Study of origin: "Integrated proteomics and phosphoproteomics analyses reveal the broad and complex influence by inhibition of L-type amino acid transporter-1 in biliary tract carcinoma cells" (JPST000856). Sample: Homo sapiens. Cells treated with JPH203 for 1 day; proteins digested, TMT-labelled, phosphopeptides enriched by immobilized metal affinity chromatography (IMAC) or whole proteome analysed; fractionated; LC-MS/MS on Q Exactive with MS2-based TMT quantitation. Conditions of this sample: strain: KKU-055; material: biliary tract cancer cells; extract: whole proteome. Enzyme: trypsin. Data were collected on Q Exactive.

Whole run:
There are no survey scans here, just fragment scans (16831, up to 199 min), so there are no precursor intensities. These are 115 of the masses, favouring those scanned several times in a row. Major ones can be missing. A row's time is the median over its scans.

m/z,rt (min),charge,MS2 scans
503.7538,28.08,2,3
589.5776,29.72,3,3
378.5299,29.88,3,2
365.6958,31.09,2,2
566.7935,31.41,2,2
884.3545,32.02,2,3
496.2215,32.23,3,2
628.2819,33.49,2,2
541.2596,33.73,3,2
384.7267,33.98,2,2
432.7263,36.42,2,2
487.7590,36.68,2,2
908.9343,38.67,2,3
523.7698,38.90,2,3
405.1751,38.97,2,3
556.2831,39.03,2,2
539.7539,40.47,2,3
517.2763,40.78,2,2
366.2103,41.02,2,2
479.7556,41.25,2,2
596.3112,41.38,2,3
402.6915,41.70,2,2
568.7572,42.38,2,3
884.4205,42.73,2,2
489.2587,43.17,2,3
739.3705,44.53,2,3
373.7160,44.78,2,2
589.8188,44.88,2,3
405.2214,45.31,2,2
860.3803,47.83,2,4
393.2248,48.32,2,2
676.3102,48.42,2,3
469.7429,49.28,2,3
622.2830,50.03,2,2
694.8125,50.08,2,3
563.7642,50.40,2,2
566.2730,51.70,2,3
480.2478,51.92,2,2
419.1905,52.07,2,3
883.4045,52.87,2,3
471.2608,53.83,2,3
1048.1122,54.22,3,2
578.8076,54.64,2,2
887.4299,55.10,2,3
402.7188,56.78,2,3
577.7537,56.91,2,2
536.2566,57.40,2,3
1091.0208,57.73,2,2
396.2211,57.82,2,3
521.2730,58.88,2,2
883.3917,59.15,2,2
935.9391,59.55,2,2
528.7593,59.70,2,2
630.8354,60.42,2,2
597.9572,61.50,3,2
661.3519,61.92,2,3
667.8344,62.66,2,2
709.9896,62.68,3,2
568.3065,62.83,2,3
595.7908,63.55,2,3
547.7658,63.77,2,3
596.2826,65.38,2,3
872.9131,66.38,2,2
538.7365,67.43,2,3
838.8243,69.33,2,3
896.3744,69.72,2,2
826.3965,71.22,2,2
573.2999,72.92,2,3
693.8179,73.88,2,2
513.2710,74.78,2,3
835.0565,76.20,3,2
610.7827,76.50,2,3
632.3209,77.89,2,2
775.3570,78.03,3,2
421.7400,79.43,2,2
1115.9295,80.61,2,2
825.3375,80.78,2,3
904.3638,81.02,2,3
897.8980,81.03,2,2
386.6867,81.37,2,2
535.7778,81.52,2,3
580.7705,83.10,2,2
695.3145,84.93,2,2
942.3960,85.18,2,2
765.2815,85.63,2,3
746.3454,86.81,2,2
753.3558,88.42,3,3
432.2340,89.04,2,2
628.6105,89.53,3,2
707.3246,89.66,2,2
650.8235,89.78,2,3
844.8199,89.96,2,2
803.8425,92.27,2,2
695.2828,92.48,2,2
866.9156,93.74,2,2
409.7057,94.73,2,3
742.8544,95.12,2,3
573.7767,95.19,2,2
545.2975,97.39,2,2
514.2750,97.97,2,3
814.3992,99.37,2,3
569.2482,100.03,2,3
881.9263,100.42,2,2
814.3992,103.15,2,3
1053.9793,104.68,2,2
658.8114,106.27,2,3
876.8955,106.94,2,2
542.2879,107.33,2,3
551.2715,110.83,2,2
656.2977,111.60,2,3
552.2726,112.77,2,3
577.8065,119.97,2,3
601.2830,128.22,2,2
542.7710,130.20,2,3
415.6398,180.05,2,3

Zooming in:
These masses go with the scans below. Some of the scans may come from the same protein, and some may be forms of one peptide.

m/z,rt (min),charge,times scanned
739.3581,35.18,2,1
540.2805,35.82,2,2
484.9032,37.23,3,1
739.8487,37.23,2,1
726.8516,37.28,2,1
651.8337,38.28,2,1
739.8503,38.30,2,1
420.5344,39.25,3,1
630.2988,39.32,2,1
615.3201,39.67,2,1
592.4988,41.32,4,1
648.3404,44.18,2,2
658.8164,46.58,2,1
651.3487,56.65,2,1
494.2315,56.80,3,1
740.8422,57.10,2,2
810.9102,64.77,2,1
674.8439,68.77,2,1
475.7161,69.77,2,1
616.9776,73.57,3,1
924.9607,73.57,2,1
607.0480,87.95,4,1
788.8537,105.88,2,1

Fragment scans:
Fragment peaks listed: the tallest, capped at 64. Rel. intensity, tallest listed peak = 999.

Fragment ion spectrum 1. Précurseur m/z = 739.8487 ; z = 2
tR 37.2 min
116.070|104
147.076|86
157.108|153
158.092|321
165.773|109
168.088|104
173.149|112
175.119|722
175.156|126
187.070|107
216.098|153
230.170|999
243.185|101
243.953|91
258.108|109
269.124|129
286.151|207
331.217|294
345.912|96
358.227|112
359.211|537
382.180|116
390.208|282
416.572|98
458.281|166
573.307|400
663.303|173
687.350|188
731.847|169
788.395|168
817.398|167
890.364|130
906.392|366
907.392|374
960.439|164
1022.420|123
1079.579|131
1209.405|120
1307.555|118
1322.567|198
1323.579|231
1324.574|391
Shortlist:
#1 (+229.16)-EVN(+0.98)NESGESQR, 99%
Fragment assignments: 157.108 -> y(1)-18, 158.092 -> y(1)-17, 175.119 -> y(1), 187.070 -> GE internal, 216.098 -> SQ internal, 230.170 -> cleaved tag, 286.151 -> y(2)-17, 331.217 -> a(1), 359.211 -> b(1), 390.208 -> y(3), 458.281 -> b(2), 573.307 -> b(3), 663.303 -> y(6), 687.350 -> b(4), 906.392 -> y(8), 907.392 -> y(8) M+1, 960.439 -> b(7)

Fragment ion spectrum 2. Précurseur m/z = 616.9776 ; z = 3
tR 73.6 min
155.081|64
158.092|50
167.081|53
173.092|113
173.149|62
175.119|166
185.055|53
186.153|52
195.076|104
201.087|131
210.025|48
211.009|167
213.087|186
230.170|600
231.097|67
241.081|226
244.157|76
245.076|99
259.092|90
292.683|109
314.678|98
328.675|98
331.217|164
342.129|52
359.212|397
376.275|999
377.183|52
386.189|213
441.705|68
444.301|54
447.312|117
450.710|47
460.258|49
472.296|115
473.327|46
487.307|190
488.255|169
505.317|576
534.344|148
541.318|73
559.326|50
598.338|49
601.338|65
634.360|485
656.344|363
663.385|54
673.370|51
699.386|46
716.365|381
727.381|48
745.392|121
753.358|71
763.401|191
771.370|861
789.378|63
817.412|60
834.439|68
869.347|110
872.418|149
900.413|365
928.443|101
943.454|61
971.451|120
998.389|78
Shortlist:
#1 (+229.16)-EEIDPDEEESAK(+229.16), 99%
Fragment assignments: 230.170 -> cleaved tag, 331.217 -> a(1), 342.129 -> PDE internal, 359.212 -> b(1), 376.275 -> y(1), 447.312 -> y(2), 460.258 -> a(2), 488.255 -> b(2), 534.344 -> y(3), 601.338 -> b(3), 663.385 -> y(4), 716.365 -> b(4), 928.443 -> b(6)

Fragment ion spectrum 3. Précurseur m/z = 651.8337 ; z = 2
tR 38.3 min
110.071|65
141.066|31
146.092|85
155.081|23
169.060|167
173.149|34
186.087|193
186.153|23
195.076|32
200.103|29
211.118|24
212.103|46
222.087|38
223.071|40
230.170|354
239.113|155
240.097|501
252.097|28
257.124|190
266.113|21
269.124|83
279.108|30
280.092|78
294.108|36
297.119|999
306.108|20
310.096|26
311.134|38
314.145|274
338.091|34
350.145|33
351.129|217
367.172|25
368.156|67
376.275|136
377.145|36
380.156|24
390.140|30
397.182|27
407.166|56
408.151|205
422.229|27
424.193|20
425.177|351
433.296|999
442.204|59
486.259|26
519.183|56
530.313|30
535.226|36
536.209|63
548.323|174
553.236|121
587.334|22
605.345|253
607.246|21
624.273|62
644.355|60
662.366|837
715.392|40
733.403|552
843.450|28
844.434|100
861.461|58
Shortlist:
#1 QGQQQAGGDGK(+229.16), 99%
Fragment assignments: 169.060 -> b(2)-17, 186.087 -> b(2), 200.103 -> QA internal, 230.170 -> cleaved tag, 257.124 -> QQ internal, 297.119 -> b(3)-17, 314.145 -> b(3), 376.275 -> y(1), 422.229 -> y(7)-18^2, 424.193 -> b(4)-18, 425.177 -> b(4)-17, 433.296 -> y(2), 442.204 -> b(4), 486.259 -> y(8)-18^2, 530.313 -> y(3)-18, 548.323 -> y(3), 553.236 -> b(5)-17, 587.334 -> y(4)-18, 605.345 -> y(4), 624.273 -> b(6)-17, 644.355 -> y(5)-18, 662.366 -> y(5), 715.392 -> y(6)-18, 733.403 -> y(6), 843.450 -> y(7)-18, 844.434 -> y(7)-17, 861.461 -> y(7)

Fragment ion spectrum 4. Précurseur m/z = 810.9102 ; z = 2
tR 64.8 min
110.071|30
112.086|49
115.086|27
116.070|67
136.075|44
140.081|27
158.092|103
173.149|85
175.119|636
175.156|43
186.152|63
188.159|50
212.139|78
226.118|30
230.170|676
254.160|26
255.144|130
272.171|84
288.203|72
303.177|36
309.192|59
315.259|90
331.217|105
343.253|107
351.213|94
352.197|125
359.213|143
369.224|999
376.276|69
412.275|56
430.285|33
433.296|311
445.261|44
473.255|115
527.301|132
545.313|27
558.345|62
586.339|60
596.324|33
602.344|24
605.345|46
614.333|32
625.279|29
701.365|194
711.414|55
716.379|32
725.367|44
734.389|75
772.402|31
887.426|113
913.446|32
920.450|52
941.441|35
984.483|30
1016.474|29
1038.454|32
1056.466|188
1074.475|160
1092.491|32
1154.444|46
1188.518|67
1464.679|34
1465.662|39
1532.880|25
Shortlist:
#1 (+229.16)-ENLDADEGDGK(+229.16), 99%
Fragment assignments: 230.170 -> cleaved tag, 331.217 -> a(1), 359.213 -> b(1), 376.276 -> y(1), 433.296 -> y(2), 445.261 -> a(2), 473.255 -> b(2), 558.345 -> a(3), 586.339 -> b(3), 605.345 -> y(4), 701.365 -> b(4), 716.379 -> y(5)-18, 734.389 -> y(5), 772.402 -> b(5), 887.426 -> b(6), 920.450 -> y(7), 1016.474 -> b(7), 1056.466 -> b(8)-17, 1188.518 -> b(9)

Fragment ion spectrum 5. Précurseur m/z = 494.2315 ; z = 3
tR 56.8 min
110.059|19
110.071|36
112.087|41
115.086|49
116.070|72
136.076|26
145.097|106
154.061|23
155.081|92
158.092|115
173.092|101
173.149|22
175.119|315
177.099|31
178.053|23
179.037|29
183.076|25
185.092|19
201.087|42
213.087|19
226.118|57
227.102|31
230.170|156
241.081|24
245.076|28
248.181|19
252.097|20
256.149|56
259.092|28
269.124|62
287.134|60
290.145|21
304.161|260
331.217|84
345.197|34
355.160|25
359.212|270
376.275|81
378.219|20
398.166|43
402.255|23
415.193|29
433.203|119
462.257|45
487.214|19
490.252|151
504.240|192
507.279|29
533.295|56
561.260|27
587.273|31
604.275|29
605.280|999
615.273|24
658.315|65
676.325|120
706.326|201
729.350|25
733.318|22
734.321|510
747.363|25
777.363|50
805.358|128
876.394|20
Shortlist:
#1 (+229.16)-EMDEAATAEER, 99%
Fragment assignments: 112.087 -> immonium R-17, 145.097 -> AT-28 internal, 155.081 -> AT-18 internal, 158.092 -> y(1)-17, 173.092 -> AT internal, 175.119 -> y(1), 183.076 -> EA-18 internal, 201.087 -> EA internal, 230.170 -> cleaved tag, 241.081 -> EE-18 internal, 245.076 -> DE internal, 259.092 -> EE internal, 287.134 -> y(2)-17, 304.161 -> y(2), 331.217 -> a(1), 359.212 -> b(1), 415.193 -> y(3)-18, 433.203 -> y(3), 462.257 -> a(2), 487.214 -> y(4)-17, 490.252 -> b(2), 504.240 -> y(4), 587.273 -> b(3)-18, 605.280 -> b(3), 658.315 -> y(6)-18, 676.325 -> y(6), 706.326 -> a(4), 729.350 -> y(7)-18, 734.321 -> b(4), 747.363 -> y(7), 777.363 -> a(5), 805.358 -> b(5), 876.394 -> b(6)

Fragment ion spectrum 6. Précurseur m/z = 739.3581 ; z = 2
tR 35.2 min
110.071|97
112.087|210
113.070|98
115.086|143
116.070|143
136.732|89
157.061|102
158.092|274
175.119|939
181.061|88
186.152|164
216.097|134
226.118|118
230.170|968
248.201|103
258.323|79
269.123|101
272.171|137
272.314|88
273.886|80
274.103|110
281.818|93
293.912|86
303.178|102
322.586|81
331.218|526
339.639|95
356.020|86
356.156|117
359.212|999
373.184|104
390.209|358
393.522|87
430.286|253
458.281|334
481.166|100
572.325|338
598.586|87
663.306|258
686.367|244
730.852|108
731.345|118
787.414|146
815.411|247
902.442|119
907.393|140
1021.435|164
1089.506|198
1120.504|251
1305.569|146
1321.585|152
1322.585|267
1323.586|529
Against scan 1, this peptide measures about 0.98 Da lighter. Recurring here: that scan's b(1), b(2), y(1), y(3) and y(6). Moved by the same mass: that scan's b(3) to 572.325, b(4) to 686.367.
Shortlist:
#1 (+229.16)-EVNNESGESQR, 99%
Fragment assignments: 112.087 -> immonium R-17, 158.092 -> y(1)-17, 175.119 -> y(1), 216.097 -> SQ internal, 230.170 -> cleaved tag, 274.103 -> ESG internal, 303.178 -> y(2), 331.218 -> a(1), 359.212 -> b(1), 373.184 -> y(3)-17, 390.209 -> y(3), 430.286 -> a(2), 458.281 -> b(2), 572.325 -> b(3), 663.306 -> y(6), 686.367 -> b(4), 787.414 -> a(5), 815.411 -> b(5), 902.442 -> b(6)

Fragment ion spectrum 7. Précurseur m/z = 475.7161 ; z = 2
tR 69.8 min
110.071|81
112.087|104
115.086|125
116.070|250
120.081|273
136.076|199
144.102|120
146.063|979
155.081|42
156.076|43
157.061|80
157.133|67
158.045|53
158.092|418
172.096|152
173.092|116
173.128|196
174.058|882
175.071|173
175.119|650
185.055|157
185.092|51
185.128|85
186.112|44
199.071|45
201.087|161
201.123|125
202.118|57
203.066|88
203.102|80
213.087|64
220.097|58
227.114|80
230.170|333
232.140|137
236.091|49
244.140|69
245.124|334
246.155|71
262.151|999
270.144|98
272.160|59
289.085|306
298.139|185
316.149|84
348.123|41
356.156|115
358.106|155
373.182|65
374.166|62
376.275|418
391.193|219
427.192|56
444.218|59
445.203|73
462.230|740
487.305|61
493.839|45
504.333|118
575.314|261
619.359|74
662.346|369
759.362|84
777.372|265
Shortlist:
#1 (+42.01)-MDSLAESR, 99%
Fragment assignments: 112.087 -> immonium R-17, 146.063 -> a(1), 157.133 -> LA-28 internal, 158.092 -> y(1)-17, 173.092 -> AE-28 internal, 173.128 -> SL-28 internal, 174.058 -> b(1), 175.071 -> DS-28 internal, 175.119 -> y(1), 185.055 -> DS-18 internal, 185.128 -> LA internal, 201.087 -> AE internal, 201.123 -> SL internal, 203.066 -> DS internal, 244.140 -> y(2)-18, 245.124 -> y(2)-17, 262.151 -> y(2), 272.160 -> SLA internal, 289.085 -> b(2), 298.139 -> DSL-18 internal, 316.149 -> DSL internal, 348.123 -> a(3), 358.106 -> b(3)-18, 373.182 -> y(3)-18, 374.166 -> y(3)-17, 391.193 -> y(3), 444.218 -> y(4)-18, 445.203 -> y(4)-17, 462.230 -> y(4), 575.314 -> y(5), 662.346 -> y(6), 759.362 -> y(7)-18, 777.372 -> y(7)

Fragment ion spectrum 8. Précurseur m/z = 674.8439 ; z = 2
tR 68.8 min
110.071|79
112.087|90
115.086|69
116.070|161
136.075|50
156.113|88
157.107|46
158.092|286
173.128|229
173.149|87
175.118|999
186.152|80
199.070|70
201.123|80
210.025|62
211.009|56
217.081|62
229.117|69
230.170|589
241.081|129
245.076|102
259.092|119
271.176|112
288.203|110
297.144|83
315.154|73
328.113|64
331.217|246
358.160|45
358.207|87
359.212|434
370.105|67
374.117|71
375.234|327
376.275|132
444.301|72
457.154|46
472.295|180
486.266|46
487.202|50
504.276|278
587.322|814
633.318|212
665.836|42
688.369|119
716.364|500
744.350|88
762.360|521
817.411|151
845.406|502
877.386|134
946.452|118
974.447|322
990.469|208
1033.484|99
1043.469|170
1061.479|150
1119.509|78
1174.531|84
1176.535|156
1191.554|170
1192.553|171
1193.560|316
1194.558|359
Shortlist:
#1 (+229.16)-ELDEEESIR, 99%
Fragment assignments: 112.087 -> immonium R-17, 157.107 -> y(1)-18, 158.092 -> y(1)-17, 173.128 -> SI-28 internal, 175.118 -> y(1), 199.070 -> ES-18 internal, 201.123 -> SI internal, 217.081 -> ES internal, 229.117 -> LD internal, 230.170 -> cleaved tag, 241.081 -> EE-18 internal, 245.076 -> DE internal, 259.092 -> EE internal, 271.176 -> y(2)-17, 288.203 -> y(2), 331.217 -> a(1), 358.160 -> LDE internal, 358.207 -> y(3)-17, 359.212 -> b(1), 374.117 -> DEE internal, 375.234 -> y(3), 444.301 -> a(2), 472.295 -> b(2), 486.266 -> y(4)-18, 487.202 -> LDEE internal, 504.276 -> y(4), 587.322 -> b(3), 633.318 -> y(5), 665.836 -> parent-18^2, 688.369 -> a(4), 716.364 -> b(4), 744.350 -> y(6)-18, 762.360 -> y(6), 817.411 -> a(5), 845.406 -> b(5), 877.386 -> y(7), 946.452 -> a(6), 974.447 -> b(6), 990.469 -> y(8), 1033.484 -> a(7), 1043.469 -> b(7)-18, 1061.479 -> b(7)

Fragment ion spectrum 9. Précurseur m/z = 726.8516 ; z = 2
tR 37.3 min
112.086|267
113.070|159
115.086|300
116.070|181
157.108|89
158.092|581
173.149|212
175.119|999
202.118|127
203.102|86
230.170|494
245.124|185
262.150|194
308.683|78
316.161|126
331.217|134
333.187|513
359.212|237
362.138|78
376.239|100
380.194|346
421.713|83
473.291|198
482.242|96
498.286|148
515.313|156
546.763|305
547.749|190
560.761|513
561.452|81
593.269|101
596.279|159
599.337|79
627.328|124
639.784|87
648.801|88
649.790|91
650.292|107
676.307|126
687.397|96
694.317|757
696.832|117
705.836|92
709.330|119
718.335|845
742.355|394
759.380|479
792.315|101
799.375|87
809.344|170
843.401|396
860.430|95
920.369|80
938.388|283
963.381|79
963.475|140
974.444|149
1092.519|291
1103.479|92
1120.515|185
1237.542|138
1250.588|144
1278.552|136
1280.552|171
Shortlist:
#1 (+229.16)-EREDTMEASR, 99%
Fragment assignments: 112.086 -> immonium R-17, 157.108 -> y(1)-18, 158.092 -> y(1)-17, 175.119 -> y(1), 230.170 -> cleaved tag, 245.124 -> y(2)-17, 262.150 -> y(2), 316.161 -> y(3)-17, 331.217 -> a(1), 333.187 -> y(3), 359.212 -> b(1), 362.138 -> TME internal, 421.713 -> b(5)-18^2, 498.286 -> b(2)-17, 515.313 -> b(2), 547.749 -> y(9)^2, 560.761 -> b(7)^2, 593.269 -> y(5), 596.279 -> b(8)^2, 627.328 -> b(3)-17, 676.307 -> y(6)-18, 694.317 -> y(6), 718.335 -> parent-17^2, 742.355 -> b(4)-17, 759.380 -> b(4), 792.315 -> y(7)-17, 809.344 -> y(7), 843.401 -> b(5)-17, 860.430 -> b(5), 920.369 -> y(8)-18, 938.388 -> y(8), 974.444 -> b(6)-17, 1092.519 -> a(7), 1103.479 -> b(7)-17, 1120.515 -> b(7)

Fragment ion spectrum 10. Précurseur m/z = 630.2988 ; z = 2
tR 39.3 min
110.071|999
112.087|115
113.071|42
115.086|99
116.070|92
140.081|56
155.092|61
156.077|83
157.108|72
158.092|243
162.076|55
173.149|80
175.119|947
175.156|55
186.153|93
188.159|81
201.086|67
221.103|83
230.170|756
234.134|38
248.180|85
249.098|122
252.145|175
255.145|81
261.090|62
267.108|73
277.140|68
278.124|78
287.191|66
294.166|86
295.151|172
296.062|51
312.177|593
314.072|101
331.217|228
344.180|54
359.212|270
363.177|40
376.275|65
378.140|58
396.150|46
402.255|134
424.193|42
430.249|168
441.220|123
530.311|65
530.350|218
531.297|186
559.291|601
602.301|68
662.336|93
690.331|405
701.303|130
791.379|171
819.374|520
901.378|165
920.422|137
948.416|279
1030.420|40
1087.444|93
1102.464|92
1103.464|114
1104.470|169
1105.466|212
Shortlist:
#1 (+229.16)-EAEMEEHR, 99%
Fragment assignments: 110.071 -> immonium H, 112.087 -> immonium R-17, 157.108 -> y(1)-18, 158.092 -> y(1)-17, 175.119 -> y(1), 201.086 -> AE internal, 230.170 -> cleaved tag, 249.098 -> EH-18 internal, 261.090 -> EM internal, 267.108 -> EH internal, 294.166 -> y(2)-18, 295.151 -> y(2)-17, 312.177 -> y(2), 331.217 -> a(1), 359.212 -> b(1), 378.140 -> EEH-18 internal, 396.150 -> EEH internal, 402.255 -> a(2), 424.193 -> y(3)-17, 430.249 -> b(2), 441.220 -> y(3), 531.297 -> a(3), 559.291 -> b(3), 662.336 -> a(4), 690.331 -> b(4), 701.303 -> y(5), 791.379 -> a(5), 819.374 -> b(5), 901.378 -> y(7), 920.422 -> a(6), 948.416 -> b(6)

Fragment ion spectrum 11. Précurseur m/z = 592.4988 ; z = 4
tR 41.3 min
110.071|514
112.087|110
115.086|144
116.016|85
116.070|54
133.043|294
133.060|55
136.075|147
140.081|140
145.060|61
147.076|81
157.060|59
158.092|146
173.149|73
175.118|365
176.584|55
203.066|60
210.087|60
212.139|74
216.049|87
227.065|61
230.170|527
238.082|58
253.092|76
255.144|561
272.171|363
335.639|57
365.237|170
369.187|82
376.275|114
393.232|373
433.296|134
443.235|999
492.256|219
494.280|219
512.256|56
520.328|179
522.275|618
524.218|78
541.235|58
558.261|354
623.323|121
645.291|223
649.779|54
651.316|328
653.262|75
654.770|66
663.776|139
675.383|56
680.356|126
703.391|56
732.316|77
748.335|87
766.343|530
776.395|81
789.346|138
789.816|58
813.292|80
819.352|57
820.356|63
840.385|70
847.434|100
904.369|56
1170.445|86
Shortlist:
#1 (+229.16)-YEEDC(+57.02)EDRHDGSSN(+0.98)GNPR, 98%
Fragment assignments: 110.071 -> immonium H, 112.087 -> immonium R-17, 133.043 -> immonium C(cam), 136.075 -> immonium Y, 145.060 -> GS internal, 158.092 -> y(1)-17, 175.118 -> y(1), 203.066 -> SN(+0.98) internal, 230.170 -> cleaved tag, 253.092 -> HD internal, 255.144 -> y(2)-17, 272.171 -> y(2), 365.237 -> a(1), 369.187 -> y(3)-17, 393.232 -> b(1), 443.235 -> y(4), 494.280 -> a(2), 522.275 -> b(2), 524.218 -> DRHD internal, 541.235 -> y(5)-17, 558.261 -> y(5), 623.323 -> a(3), 645.291 -> y(6), 651.316 -> b(3), 654.770 -> b(8)-18^2, 663.776 -> b(8)^2, 748.335 -> b(4)-18, 766.343 -> b(4), 789.346 -> y(8), 789.816 -> b(10)^2, 904.369 -> y(9), 1170.445 -> b(7)

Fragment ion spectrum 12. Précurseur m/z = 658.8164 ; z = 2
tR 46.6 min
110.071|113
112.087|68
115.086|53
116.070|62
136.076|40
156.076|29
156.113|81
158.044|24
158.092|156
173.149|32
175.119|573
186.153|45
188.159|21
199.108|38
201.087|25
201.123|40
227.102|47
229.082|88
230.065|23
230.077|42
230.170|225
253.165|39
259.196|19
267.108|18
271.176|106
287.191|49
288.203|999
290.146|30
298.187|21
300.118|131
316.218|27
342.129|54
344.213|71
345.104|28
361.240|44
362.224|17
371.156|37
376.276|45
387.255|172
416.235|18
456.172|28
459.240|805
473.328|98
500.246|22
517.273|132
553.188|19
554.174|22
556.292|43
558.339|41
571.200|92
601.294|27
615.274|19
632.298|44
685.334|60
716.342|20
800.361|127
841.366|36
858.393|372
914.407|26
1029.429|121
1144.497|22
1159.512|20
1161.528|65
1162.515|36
Shortlist:
#1 (+229.16)-GGDPEDNDIR, 99%
Fragment assignments: 112.087 -> immonium R-17, 158.092 -> y(1)-17, 175.119 -> y(1), 199.108 -> PE-28 internal, 227.102 -> PE internal, 230.077 -> DN internal, 230.170 -> cleaved tag, 259.196 -> a(1), 271.176 -> y(2)-17, 287.191 -> b(1), 288.203 -> y(2), 316.218 -> a(2), 342.129 -> DPE internal, 344.213 -> b(2), 345.104 -> DND internal, 456.172 -> PEDN internal, 459.240 -> b(3), 500.246 -> y(4)-17, 517.273 -> y(4), 556.292 -> b(4), 571.200 -> PEDND internal, 615.274 -> y(5)-17, 632.298 -> y(5), 685.334 -> b(5), 800.361 -> b(6), 841.366 -> y(7)-17, 858.393 -> y(7), 914.407 -> b(7), 1029.429 -> b(8)

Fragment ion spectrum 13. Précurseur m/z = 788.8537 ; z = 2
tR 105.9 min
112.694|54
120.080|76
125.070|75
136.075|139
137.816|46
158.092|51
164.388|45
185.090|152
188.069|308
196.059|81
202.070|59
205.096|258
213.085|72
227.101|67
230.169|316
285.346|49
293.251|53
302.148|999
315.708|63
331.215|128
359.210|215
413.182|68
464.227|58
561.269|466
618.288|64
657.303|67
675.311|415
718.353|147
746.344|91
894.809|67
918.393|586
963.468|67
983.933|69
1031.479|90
Shortlist:
#1 (+229.16)-ESDGGAGDLEDPW, 99%
Fragment assignments: 185.090 -> DP-28 internal, 205.096 -> y(1), 213.085 -> DP internal, 230.169 -> cleaved tag, 302.148 -> y(2), 331.215 -> a(1), 359.210 -> b(1), 561.269 -> b(3), 618.288 -> b(4), 657.303 -> b(5)-18, 675.311 -> b(5), 718.353 -> a(6), 746.344 -> b(6), 918.393 -> b(8), 1031.479 -> b(9)

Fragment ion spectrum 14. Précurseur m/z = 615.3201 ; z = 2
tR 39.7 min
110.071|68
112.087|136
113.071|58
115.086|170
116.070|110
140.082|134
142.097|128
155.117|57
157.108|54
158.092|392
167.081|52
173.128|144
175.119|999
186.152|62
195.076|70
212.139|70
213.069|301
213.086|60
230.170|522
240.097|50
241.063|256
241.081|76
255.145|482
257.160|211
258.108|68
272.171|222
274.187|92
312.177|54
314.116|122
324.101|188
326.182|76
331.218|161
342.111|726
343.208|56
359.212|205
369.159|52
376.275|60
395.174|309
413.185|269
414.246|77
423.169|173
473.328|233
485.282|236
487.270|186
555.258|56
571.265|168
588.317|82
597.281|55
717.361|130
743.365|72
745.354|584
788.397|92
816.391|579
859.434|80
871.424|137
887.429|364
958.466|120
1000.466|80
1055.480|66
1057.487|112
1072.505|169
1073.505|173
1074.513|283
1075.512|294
Shortlist:
#1 (+229.16)-EQEEAAAPR, 99%
Fragment assignments: 112.087 -> immonium R-17, 157.108 -> y(1)-18, 158.092 -> y(1)-17, 175.119 -> y(1), 230.170 -> cleaved tag, 240.097 -> QE-18 internal, 255.145 -> y(2)-17, 258.108 -> QE internal, 272.171 -> y(2), 326.182 -> y(3)-17, 331.218 -> a(1), 343.208 -> y(3), 359.212 -> b(1), 414.246 -> y(4), 485.282 -> y(5), 487.270 -> b(2), 588.317 -> a(3), 717.361 -> a(4), 743.365 -> y(7), 745.354 -> b(4), 788.397 -> a(5), 816.391 -> b(5), 859.434 -> a(6), 871.424 -> y(8), 887.429 -> b(6), 958.466 -> b(7)

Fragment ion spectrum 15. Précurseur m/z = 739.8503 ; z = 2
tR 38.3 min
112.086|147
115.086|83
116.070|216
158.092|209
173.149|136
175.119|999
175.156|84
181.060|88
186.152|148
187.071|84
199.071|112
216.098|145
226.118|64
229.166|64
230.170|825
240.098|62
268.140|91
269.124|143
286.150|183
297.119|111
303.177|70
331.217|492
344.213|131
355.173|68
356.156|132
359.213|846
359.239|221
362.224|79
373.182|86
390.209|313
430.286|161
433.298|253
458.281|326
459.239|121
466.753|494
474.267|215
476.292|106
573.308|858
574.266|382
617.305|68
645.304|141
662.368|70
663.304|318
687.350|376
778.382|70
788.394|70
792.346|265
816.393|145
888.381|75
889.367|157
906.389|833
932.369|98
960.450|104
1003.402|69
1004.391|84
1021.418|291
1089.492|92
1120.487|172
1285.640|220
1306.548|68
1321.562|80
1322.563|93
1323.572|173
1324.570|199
Same precursor as scan 1. Recurring here: scan 1's b(2), b(3), b(4), b(7), y(1), y(3), y(6) and y(8).
Shortlist:
#1 (+229.16)-EVN(+0.98)NESGESQR, 99%
Fragment assignments: 112.086 -> immonium R-17, 158.092 -> y(1)-17, 175.119 -> y(1), 187.071 -> GE internal, 216.098 -> SQ internal, 230.170 -> cleaved tag, 286.150 -> y(2)-17, 303.177 -> y(2), 331.217 -> a(1), 359.213 -> b(1), 373.182 -> y(3)-17, 390.209 -> y(3), 430.286 -> a(2), 458.281 -> b(2), 573.308 -> b(3), 663.304 -> y(6), 687.350 -> b(4), 788.394 -> a(5), 792.346 -> y(7), 816.393 -> b(5), 888.381 -> y(8)-18, 889.367 -> y(8)-17, 906.389 -> y(8), 960.450 -> b(7), 1003.402 -> y(9)-18, 1004.391 -> y(9)-17, 1021.418 -> y(9), 1089.492 -> b(8), 1120.487 -> y(10)

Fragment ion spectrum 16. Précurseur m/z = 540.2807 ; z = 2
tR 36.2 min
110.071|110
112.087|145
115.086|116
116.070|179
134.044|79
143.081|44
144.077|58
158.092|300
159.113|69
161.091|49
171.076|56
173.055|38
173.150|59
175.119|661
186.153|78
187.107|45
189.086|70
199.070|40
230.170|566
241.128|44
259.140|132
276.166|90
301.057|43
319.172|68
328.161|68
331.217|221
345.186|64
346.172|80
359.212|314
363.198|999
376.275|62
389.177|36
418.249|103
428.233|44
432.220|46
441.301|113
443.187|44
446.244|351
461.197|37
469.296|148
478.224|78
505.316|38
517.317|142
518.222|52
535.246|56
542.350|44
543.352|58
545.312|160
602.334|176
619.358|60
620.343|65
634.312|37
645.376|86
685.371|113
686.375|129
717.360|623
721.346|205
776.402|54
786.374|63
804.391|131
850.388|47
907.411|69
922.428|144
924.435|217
Shortlist: none found

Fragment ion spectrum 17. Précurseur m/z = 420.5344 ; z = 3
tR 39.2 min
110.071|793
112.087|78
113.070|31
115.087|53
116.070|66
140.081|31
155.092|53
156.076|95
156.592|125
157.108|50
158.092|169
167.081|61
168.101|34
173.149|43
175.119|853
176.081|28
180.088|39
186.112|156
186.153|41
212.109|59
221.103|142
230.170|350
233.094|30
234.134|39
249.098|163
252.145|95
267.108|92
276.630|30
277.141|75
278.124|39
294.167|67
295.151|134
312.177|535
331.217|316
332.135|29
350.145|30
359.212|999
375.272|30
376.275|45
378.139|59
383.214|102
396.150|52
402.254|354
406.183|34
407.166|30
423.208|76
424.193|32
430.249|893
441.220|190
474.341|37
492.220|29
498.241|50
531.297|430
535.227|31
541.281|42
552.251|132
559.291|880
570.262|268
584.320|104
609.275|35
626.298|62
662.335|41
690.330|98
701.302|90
Same neutral mass as scan 10, at another charge and at about the same time. Shared peaks include scan 10's b(1), b(2), b(3), b(4), y(1), y(2), y(3) and y(5).
Shortlist:
#1 (+229.16)-EAEMEEHR, 99%
Fragment assignments: 110.071 -> immonium H, 112.087 -> immonium R-17, 156.592 -> y(2)^2, 157.108 -> y(1)-18, 158.092 -> y(1)-17, 175.119 -> y(1), 212.109 -> y(3)-18^2, 230.170 -> cleaved tag, 249.098 -> EH-18 internal, 267.108 -> EH internal, 276.630 -> y(4)-18^2, 294.167 -> y(2)-18, 295.151 -> y(2)-17, 312.177 -> y(2), 331.217 -> a(1), 359.212 -> b(1), 378.139 -> EEH-18 internal, 396.150 -> EEH internal, 402.254 -> a(2), 407.166 -> y(6)-17^2, 423.208 -> y(3)-18, 424.193 -> y(3)-17, 430.249 -> b(2), 441.220 -> y(3), 531.297 -> a(3), 541.281 -> b(3)-18, 552.251 -> y(4)-18, 559.291 -> b(3), 570.262 -> y(4), 662.335 -> a(4), 690.330 -> b(4), 701.302 -> y(5)

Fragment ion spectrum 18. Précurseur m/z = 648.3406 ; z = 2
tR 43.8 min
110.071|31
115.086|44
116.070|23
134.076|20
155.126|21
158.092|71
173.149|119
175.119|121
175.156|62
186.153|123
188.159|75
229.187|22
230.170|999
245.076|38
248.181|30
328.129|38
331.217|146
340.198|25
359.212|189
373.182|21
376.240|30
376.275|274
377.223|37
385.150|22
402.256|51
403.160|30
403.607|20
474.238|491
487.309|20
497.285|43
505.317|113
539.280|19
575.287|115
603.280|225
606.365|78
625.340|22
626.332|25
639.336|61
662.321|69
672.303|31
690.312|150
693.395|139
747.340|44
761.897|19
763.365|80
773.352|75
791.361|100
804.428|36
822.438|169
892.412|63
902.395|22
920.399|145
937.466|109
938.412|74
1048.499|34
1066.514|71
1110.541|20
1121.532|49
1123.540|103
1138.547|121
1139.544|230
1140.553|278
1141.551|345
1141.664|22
Shortlist:
#1 (+229.16)-EDESTEK(+229.16), 99%
Fragment assignments: 230.170 -> cleaved tag, 245.076 -> DE internal, 331.217 -> a(1), 359.212 -> b(1), 376.275 -> y(1), 474.238 -> b(2), 487.309 -> y(2)-18, 505.317 -> y(2), 575.287 -> a(3), 603.280 -> b(3), 606.365 -> y(3), 639.336 -> parent-18^2, 662.321 -> a(4), 672.303 -> b(4)-18, 690.312 -> b(4), 693.395 -> y(4), 763.365 -> a(5), 773.352 -> b(5)-18, 791.361 -> b(5), 804.428 -> y(5)-18, 822.438 -> y(5), 892.412 -> a(6), 902.395 -> b(6)-18, 920.399 -> b(6), 937.466 -> y(6)

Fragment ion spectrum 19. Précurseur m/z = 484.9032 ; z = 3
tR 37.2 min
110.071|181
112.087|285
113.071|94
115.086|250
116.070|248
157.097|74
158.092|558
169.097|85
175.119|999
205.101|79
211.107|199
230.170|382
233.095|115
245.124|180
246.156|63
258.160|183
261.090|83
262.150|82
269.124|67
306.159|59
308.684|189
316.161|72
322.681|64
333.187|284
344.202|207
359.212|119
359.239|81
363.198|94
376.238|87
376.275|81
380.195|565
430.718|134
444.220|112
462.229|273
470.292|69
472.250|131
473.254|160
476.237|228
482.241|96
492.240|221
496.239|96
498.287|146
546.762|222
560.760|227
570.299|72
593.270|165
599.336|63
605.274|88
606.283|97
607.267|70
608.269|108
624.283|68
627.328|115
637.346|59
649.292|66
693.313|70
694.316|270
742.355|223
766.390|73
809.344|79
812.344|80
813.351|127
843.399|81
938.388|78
Same neutral mass as scan 9, at another charge and at about the same time. Recurring here: scan 9's b(7)^2, y(1), y(2), y(3), y(5), y(6), y(7) and y(8).
Shortlist:
#1 (+229.16)-EREDTMEASR, 99%
Fragment assignments: 112.087 -> immonium R-17, 158.092 -> y(1)-17, 175.119 -> y(1), 205.101 -> TM-28 internal, 230.170 -> cleaved tag, 233.095 -> TM internal, 245.124 -> y(2)-17, 258.160 -> b(2)^2, 261.090 -> ME internal, 262.150 -> y(2), 316.161 -> y(3)-17, 322.681 -> b(3)^2, 333.187 -> y(3), 359.212 -> b(1), 380.195 -> b(4)^2, 430.718 -> b(5)^2, 444.220 -> y(4)-18, 462.229 -> y(4), 496.239 -> b(6)^2, 498.287 -> b(2)-17, 560.760 -> b(7)^2, 593.270 -> y(5), 627.328 -> b(3)-17, 694.316 -> y(6), 742.355 -> b(4)-17, 809.344 -> y(7), 843.399 -> b(5)-17, 938.388 -> y(8)

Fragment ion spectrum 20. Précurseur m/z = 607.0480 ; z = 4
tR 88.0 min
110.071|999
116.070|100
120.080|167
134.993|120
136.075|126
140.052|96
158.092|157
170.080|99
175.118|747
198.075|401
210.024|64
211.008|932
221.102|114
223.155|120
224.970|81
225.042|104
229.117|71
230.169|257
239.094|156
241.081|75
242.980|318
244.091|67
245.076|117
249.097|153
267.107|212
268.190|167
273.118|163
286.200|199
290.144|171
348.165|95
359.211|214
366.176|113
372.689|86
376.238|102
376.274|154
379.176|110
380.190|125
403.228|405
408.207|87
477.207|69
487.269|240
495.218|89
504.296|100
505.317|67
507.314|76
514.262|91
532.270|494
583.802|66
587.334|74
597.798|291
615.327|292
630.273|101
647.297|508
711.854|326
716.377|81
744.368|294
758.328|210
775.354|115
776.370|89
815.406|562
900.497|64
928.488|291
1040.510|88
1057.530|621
Shortlist:
#1 (+229.16)-EQQEAIEHIDEVQN(+0.98)EIDR, 99%
Fragment assignments: 110.071 -> immonium H, 158.092 -> y(1)-17, 175.118 -> y(1), 229.117 -> ID internal, 230.169 -> cleaved tag, 244.091 -> QN(+0.98) internal, 245.076 -> DE internal, 249.097 -> EH-18 internal, 267.107 -> EH internal, 273.118 -> y(2)-17, 290.144 -> y(2), 359.211 -> b(1), 366.176 -> HID internal, 379.176 -> y(6)-18^2, 380.190 -> IEH internal, 403.228 -> y(3), 487.269 -> b(2), 495.218 -> EHID internal, 514.262 -> y(4)-18, 532.270 -> y(4), 587.334 -> a(3), 597.798 -> b(8)^2, 615.327 -> b(3), 630.273 -> y(5)-17, 647.297 -> y(5), 711.854 -> b(10)^2, 716.377 -> a(4), 744.368 -> b(4), 758.328 -> y(6)-17, 775.354 -> y(6), 776.370 -> b(11)^2, 815.406 -> b(5), 900.497 -> a(6), 928.488 -> b(6), 1040.510 -> b(7)-17, 1057.530 -> b(7)

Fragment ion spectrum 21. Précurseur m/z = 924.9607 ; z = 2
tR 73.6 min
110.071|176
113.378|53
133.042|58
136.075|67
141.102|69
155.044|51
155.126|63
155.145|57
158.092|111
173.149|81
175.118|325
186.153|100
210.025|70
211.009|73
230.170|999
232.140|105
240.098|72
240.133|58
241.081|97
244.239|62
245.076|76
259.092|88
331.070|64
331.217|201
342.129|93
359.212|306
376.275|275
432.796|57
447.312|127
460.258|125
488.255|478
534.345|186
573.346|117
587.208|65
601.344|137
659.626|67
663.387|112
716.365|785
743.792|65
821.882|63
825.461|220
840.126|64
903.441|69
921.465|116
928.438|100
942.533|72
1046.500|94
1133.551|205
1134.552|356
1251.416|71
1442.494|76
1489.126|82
Same neutral mass as scan 2, in a different charge state and at about the same time. Recurring here: that scan's b(2), b(3), b(4), b(6), y(1), y(2), y(3) and y(4).
Shortlist:
#1 (+229.16)-EEIDPDEEESAK(+229.16), 99%
Fragment assignments: 230.170 -> cleaved tag, 241.081 -> EE-18 internal, 245.076 -> DE internal, 259.092 -> EE internal, 331.217 -> a(1), 342.129 -> PDE internal, 359.212 -> b(1), 376.275 -> y(1), 447.312 -> y(2), 460.258 -> a(2), 488.255 -> b(2), 534.345 -> y(3), 573.346 -> a(3), 601.344 -> b(3), 663.387 -> y(4), 716.365 -> b(4), 921.465 -> y(6), 928.438 -> b(6), 1133.551 -> y(8)

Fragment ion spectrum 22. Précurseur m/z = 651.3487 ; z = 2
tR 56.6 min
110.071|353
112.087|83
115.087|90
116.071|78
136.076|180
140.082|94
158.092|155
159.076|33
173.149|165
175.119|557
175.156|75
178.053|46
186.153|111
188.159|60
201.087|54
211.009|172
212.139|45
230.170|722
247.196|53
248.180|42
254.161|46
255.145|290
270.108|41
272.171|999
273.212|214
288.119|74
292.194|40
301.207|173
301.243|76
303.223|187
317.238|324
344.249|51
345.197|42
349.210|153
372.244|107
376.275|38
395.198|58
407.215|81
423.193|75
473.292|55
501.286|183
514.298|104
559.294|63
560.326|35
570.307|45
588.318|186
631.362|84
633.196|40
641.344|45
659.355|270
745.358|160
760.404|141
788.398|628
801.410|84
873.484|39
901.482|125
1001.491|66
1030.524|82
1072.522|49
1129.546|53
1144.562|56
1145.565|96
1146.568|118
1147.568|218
Shortlist:
#1 (+229.16)-AAESAEIEPR, 99%
Fragment assignments: 112.087 -> immonium R-17, 158.092 -> y(1)-17, 159.076 -> SA internal, 175.119 -> y(1), 201.087 -> AE internal, 230.170 -> cleaved tag, 254.161 -> y(2)-18, 255.145 -> y(2)-17, 270.108 -> AES-18 internal, 272.171 -> y(2), 273.212 -> a(1), 288.119 -> AES internal, 301.207 -> b(1), 344.249 -> a(2), 372.244 -> b(2), 473.292 -> a(3), 501.286 -> b(3), 514.298 -> y(4), 560.326 -> a(4), 570.307 -> b(4)-18, 588.318 -> b(4), 631.362 -> a(5), 641.344 -> b(5)-18, 659.355 -> b(5), 760.404 -> a(6), 788.398 -> b(6), 801.410 -> y(7), 873.484 -> a(7), 901.482 -> b(7), 1001.491 -> y(9), 1030.524 -> b(8)

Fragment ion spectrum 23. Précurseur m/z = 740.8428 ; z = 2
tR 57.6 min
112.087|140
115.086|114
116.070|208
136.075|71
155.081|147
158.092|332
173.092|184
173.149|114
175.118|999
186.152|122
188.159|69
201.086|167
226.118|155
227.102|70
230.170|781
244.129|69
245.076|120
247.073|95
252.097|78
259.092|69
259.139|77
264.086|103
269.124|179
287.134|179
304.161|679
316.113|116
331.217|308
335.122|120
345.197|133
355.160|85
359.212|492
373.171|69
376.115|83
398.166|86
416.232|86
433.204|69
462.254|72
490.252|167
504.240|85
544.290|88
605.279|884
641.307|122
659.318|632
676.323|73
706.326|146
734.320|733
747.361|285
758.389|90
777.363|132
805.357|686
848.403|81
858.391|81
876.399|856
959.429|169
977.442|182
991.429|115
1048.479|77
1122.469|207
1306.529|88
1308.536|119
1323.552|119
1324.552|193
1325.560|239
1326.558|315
Same neutral mass as scan 5, at another charge. Recurring here: scan 5's b(5), b(6), y(1), y(2), y(3), y(4), y(6) and y(7).
Shortlist:
#1 (+229.16)-EMDEAATAEER, 99%
Fragment assignments: 112.087 -> immonium R-17, 155.081 -> AT-18 internal, 158.092 -> y(1)-17, 173.092 -> AT internal, 175.118 -> y(1), 201.086 -> EA internal, 226.118 -> AAT-18 internal, 230.170 -> cleaved tag, 244.129 -> AAT internal, 245.076 -> DE internal, 247.073 -> MD internal, 259.092 -> EE internal, 287.134 -> y(2)-17, 304.161 -> y(2), 316.113 -> DEA internal, 331.217 -> a(1), 359.212 -> b(1), 373.171 -> EAAT internal, 376.115 -> MDE internal, 433.204 -> y(3), 462.254 -> a(2), 490.252 -> b(2), 504.240 -> y(4), 605.279 -> b(3), 676.323 -> y(6), 706.326 -> a(4), 734.320 -> b(4), 747.361 -> y(7), 777.363 -> a(5), 805.357 -> b(5), 848.403 -> a(6), 858.391 -> b(6)-18, 876.399 -> b(6), 959.429 -> b(7)-18, 977.442 -> b(7), 991.429 -> y(9), 1048.479 -> b(8), 1122.469 -> y(10)

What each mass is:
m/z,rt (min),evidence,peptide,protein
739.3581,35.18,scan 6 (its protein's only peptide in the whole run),(+229.16)-EVNNESGESQR,AVEN (rests on one peptide)
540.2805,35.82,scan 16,unknown,-
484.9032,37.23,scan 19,(+229.16)-EREDTMEASR,SIPA1L2
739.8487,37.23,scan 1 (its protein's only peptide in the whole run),(+229.16)-EVN(+0.98)NESGESQR,AVEN (rests on one peptide)
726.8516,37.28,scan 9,(+229.16)-EREDTMEASR,SIPA1L2
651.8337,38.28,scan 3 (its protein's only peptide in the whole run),QGQQQAGGDGK(+229.16),a variant or close relative of HNRNPU (rests on one peptide)
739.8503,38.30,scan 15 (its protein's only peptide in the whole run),(+229.16)-EVN(+0.98)NESGESQR,AVEN (rests on one peptide)
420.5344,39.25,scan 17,(+229.16)-EAEMEEHR,EIF4G1
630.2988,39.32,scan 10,(+229.16)-EAEMEEHR,EIF4G1
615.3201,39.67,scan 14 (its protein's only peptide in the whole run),(+229.16)-EQEEAAAPR,EXOC8 (rests on one peptide)
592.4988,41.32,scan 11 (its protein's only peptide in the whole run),(+229.16)-YEEDC(+57.02)EDRHDGSSN(+0.98)GNPR,TFAP2C (rests on one peptide)
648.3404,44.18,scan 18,(+229.16)-EDESTEK(+229.16),RAD18
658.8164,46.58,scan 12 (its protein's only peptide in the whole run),(+229.16)-GGDPEDNDIR,MAN1A2 (rests on one peptide)
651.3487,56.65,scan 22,(+229.16)-AAESAEIEPR,RAD18
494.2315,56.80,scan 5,(+229.16)-EMDEAATAEER,EIF4G1
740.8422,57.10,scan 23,(+229.16)-EMDEAATAEER,EIF4G1
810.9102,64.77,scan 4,(+229.16)-ENLDADEGDGK(+229.16),SIPA1L2
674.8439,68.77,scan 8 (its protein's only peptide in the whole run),(+229.16)-ELDEEESIR,KIFBP (rests on one peptide)
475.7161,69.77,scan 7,(+42.01)-MDSLAESR,RAD18
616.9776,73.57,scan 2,(+229.16)-EEIDPDEEESAK(+229.16),BMS1
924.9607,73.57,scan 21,(+229.16)-EEIDPDEEESAK(+229.16),BMS1
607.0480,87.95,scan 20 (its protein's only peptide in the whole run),(+229.16)-EQQEAIEHIDEVQN(+0.98)EIDR,SET (or a close relative) (rests on one peptide)
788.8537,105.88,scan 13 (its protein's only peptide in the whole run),(+229.16)-ESDGGAGDLEDPW,PPM1B (rests on one peptide)

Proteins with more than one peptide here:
- Scans 4, 9 and 19: 2 peptides of Signal-induced proliferation-associated 1-like protein 2 (SIPA1L2, Q9P2F8). These scans cover residues 391-401 and 1168-1177 of its 1722 residues.
- Scans 5, 10, 17 and 23: 2 peptides of Eukaryotic translation initiation factor 4 gamma 1 (EIF4G1, Q04637). These scans cover residues 867-877 and 1008-1015 of its 1599 residues.
- Scans 7, 18 and 22: 3 peptides of E3 ubiquitin-protein ligase RAD18 (RAD18, Q9NS91). These scans cover residues 1-8, 377-383 and 480-489 of its 495 residues.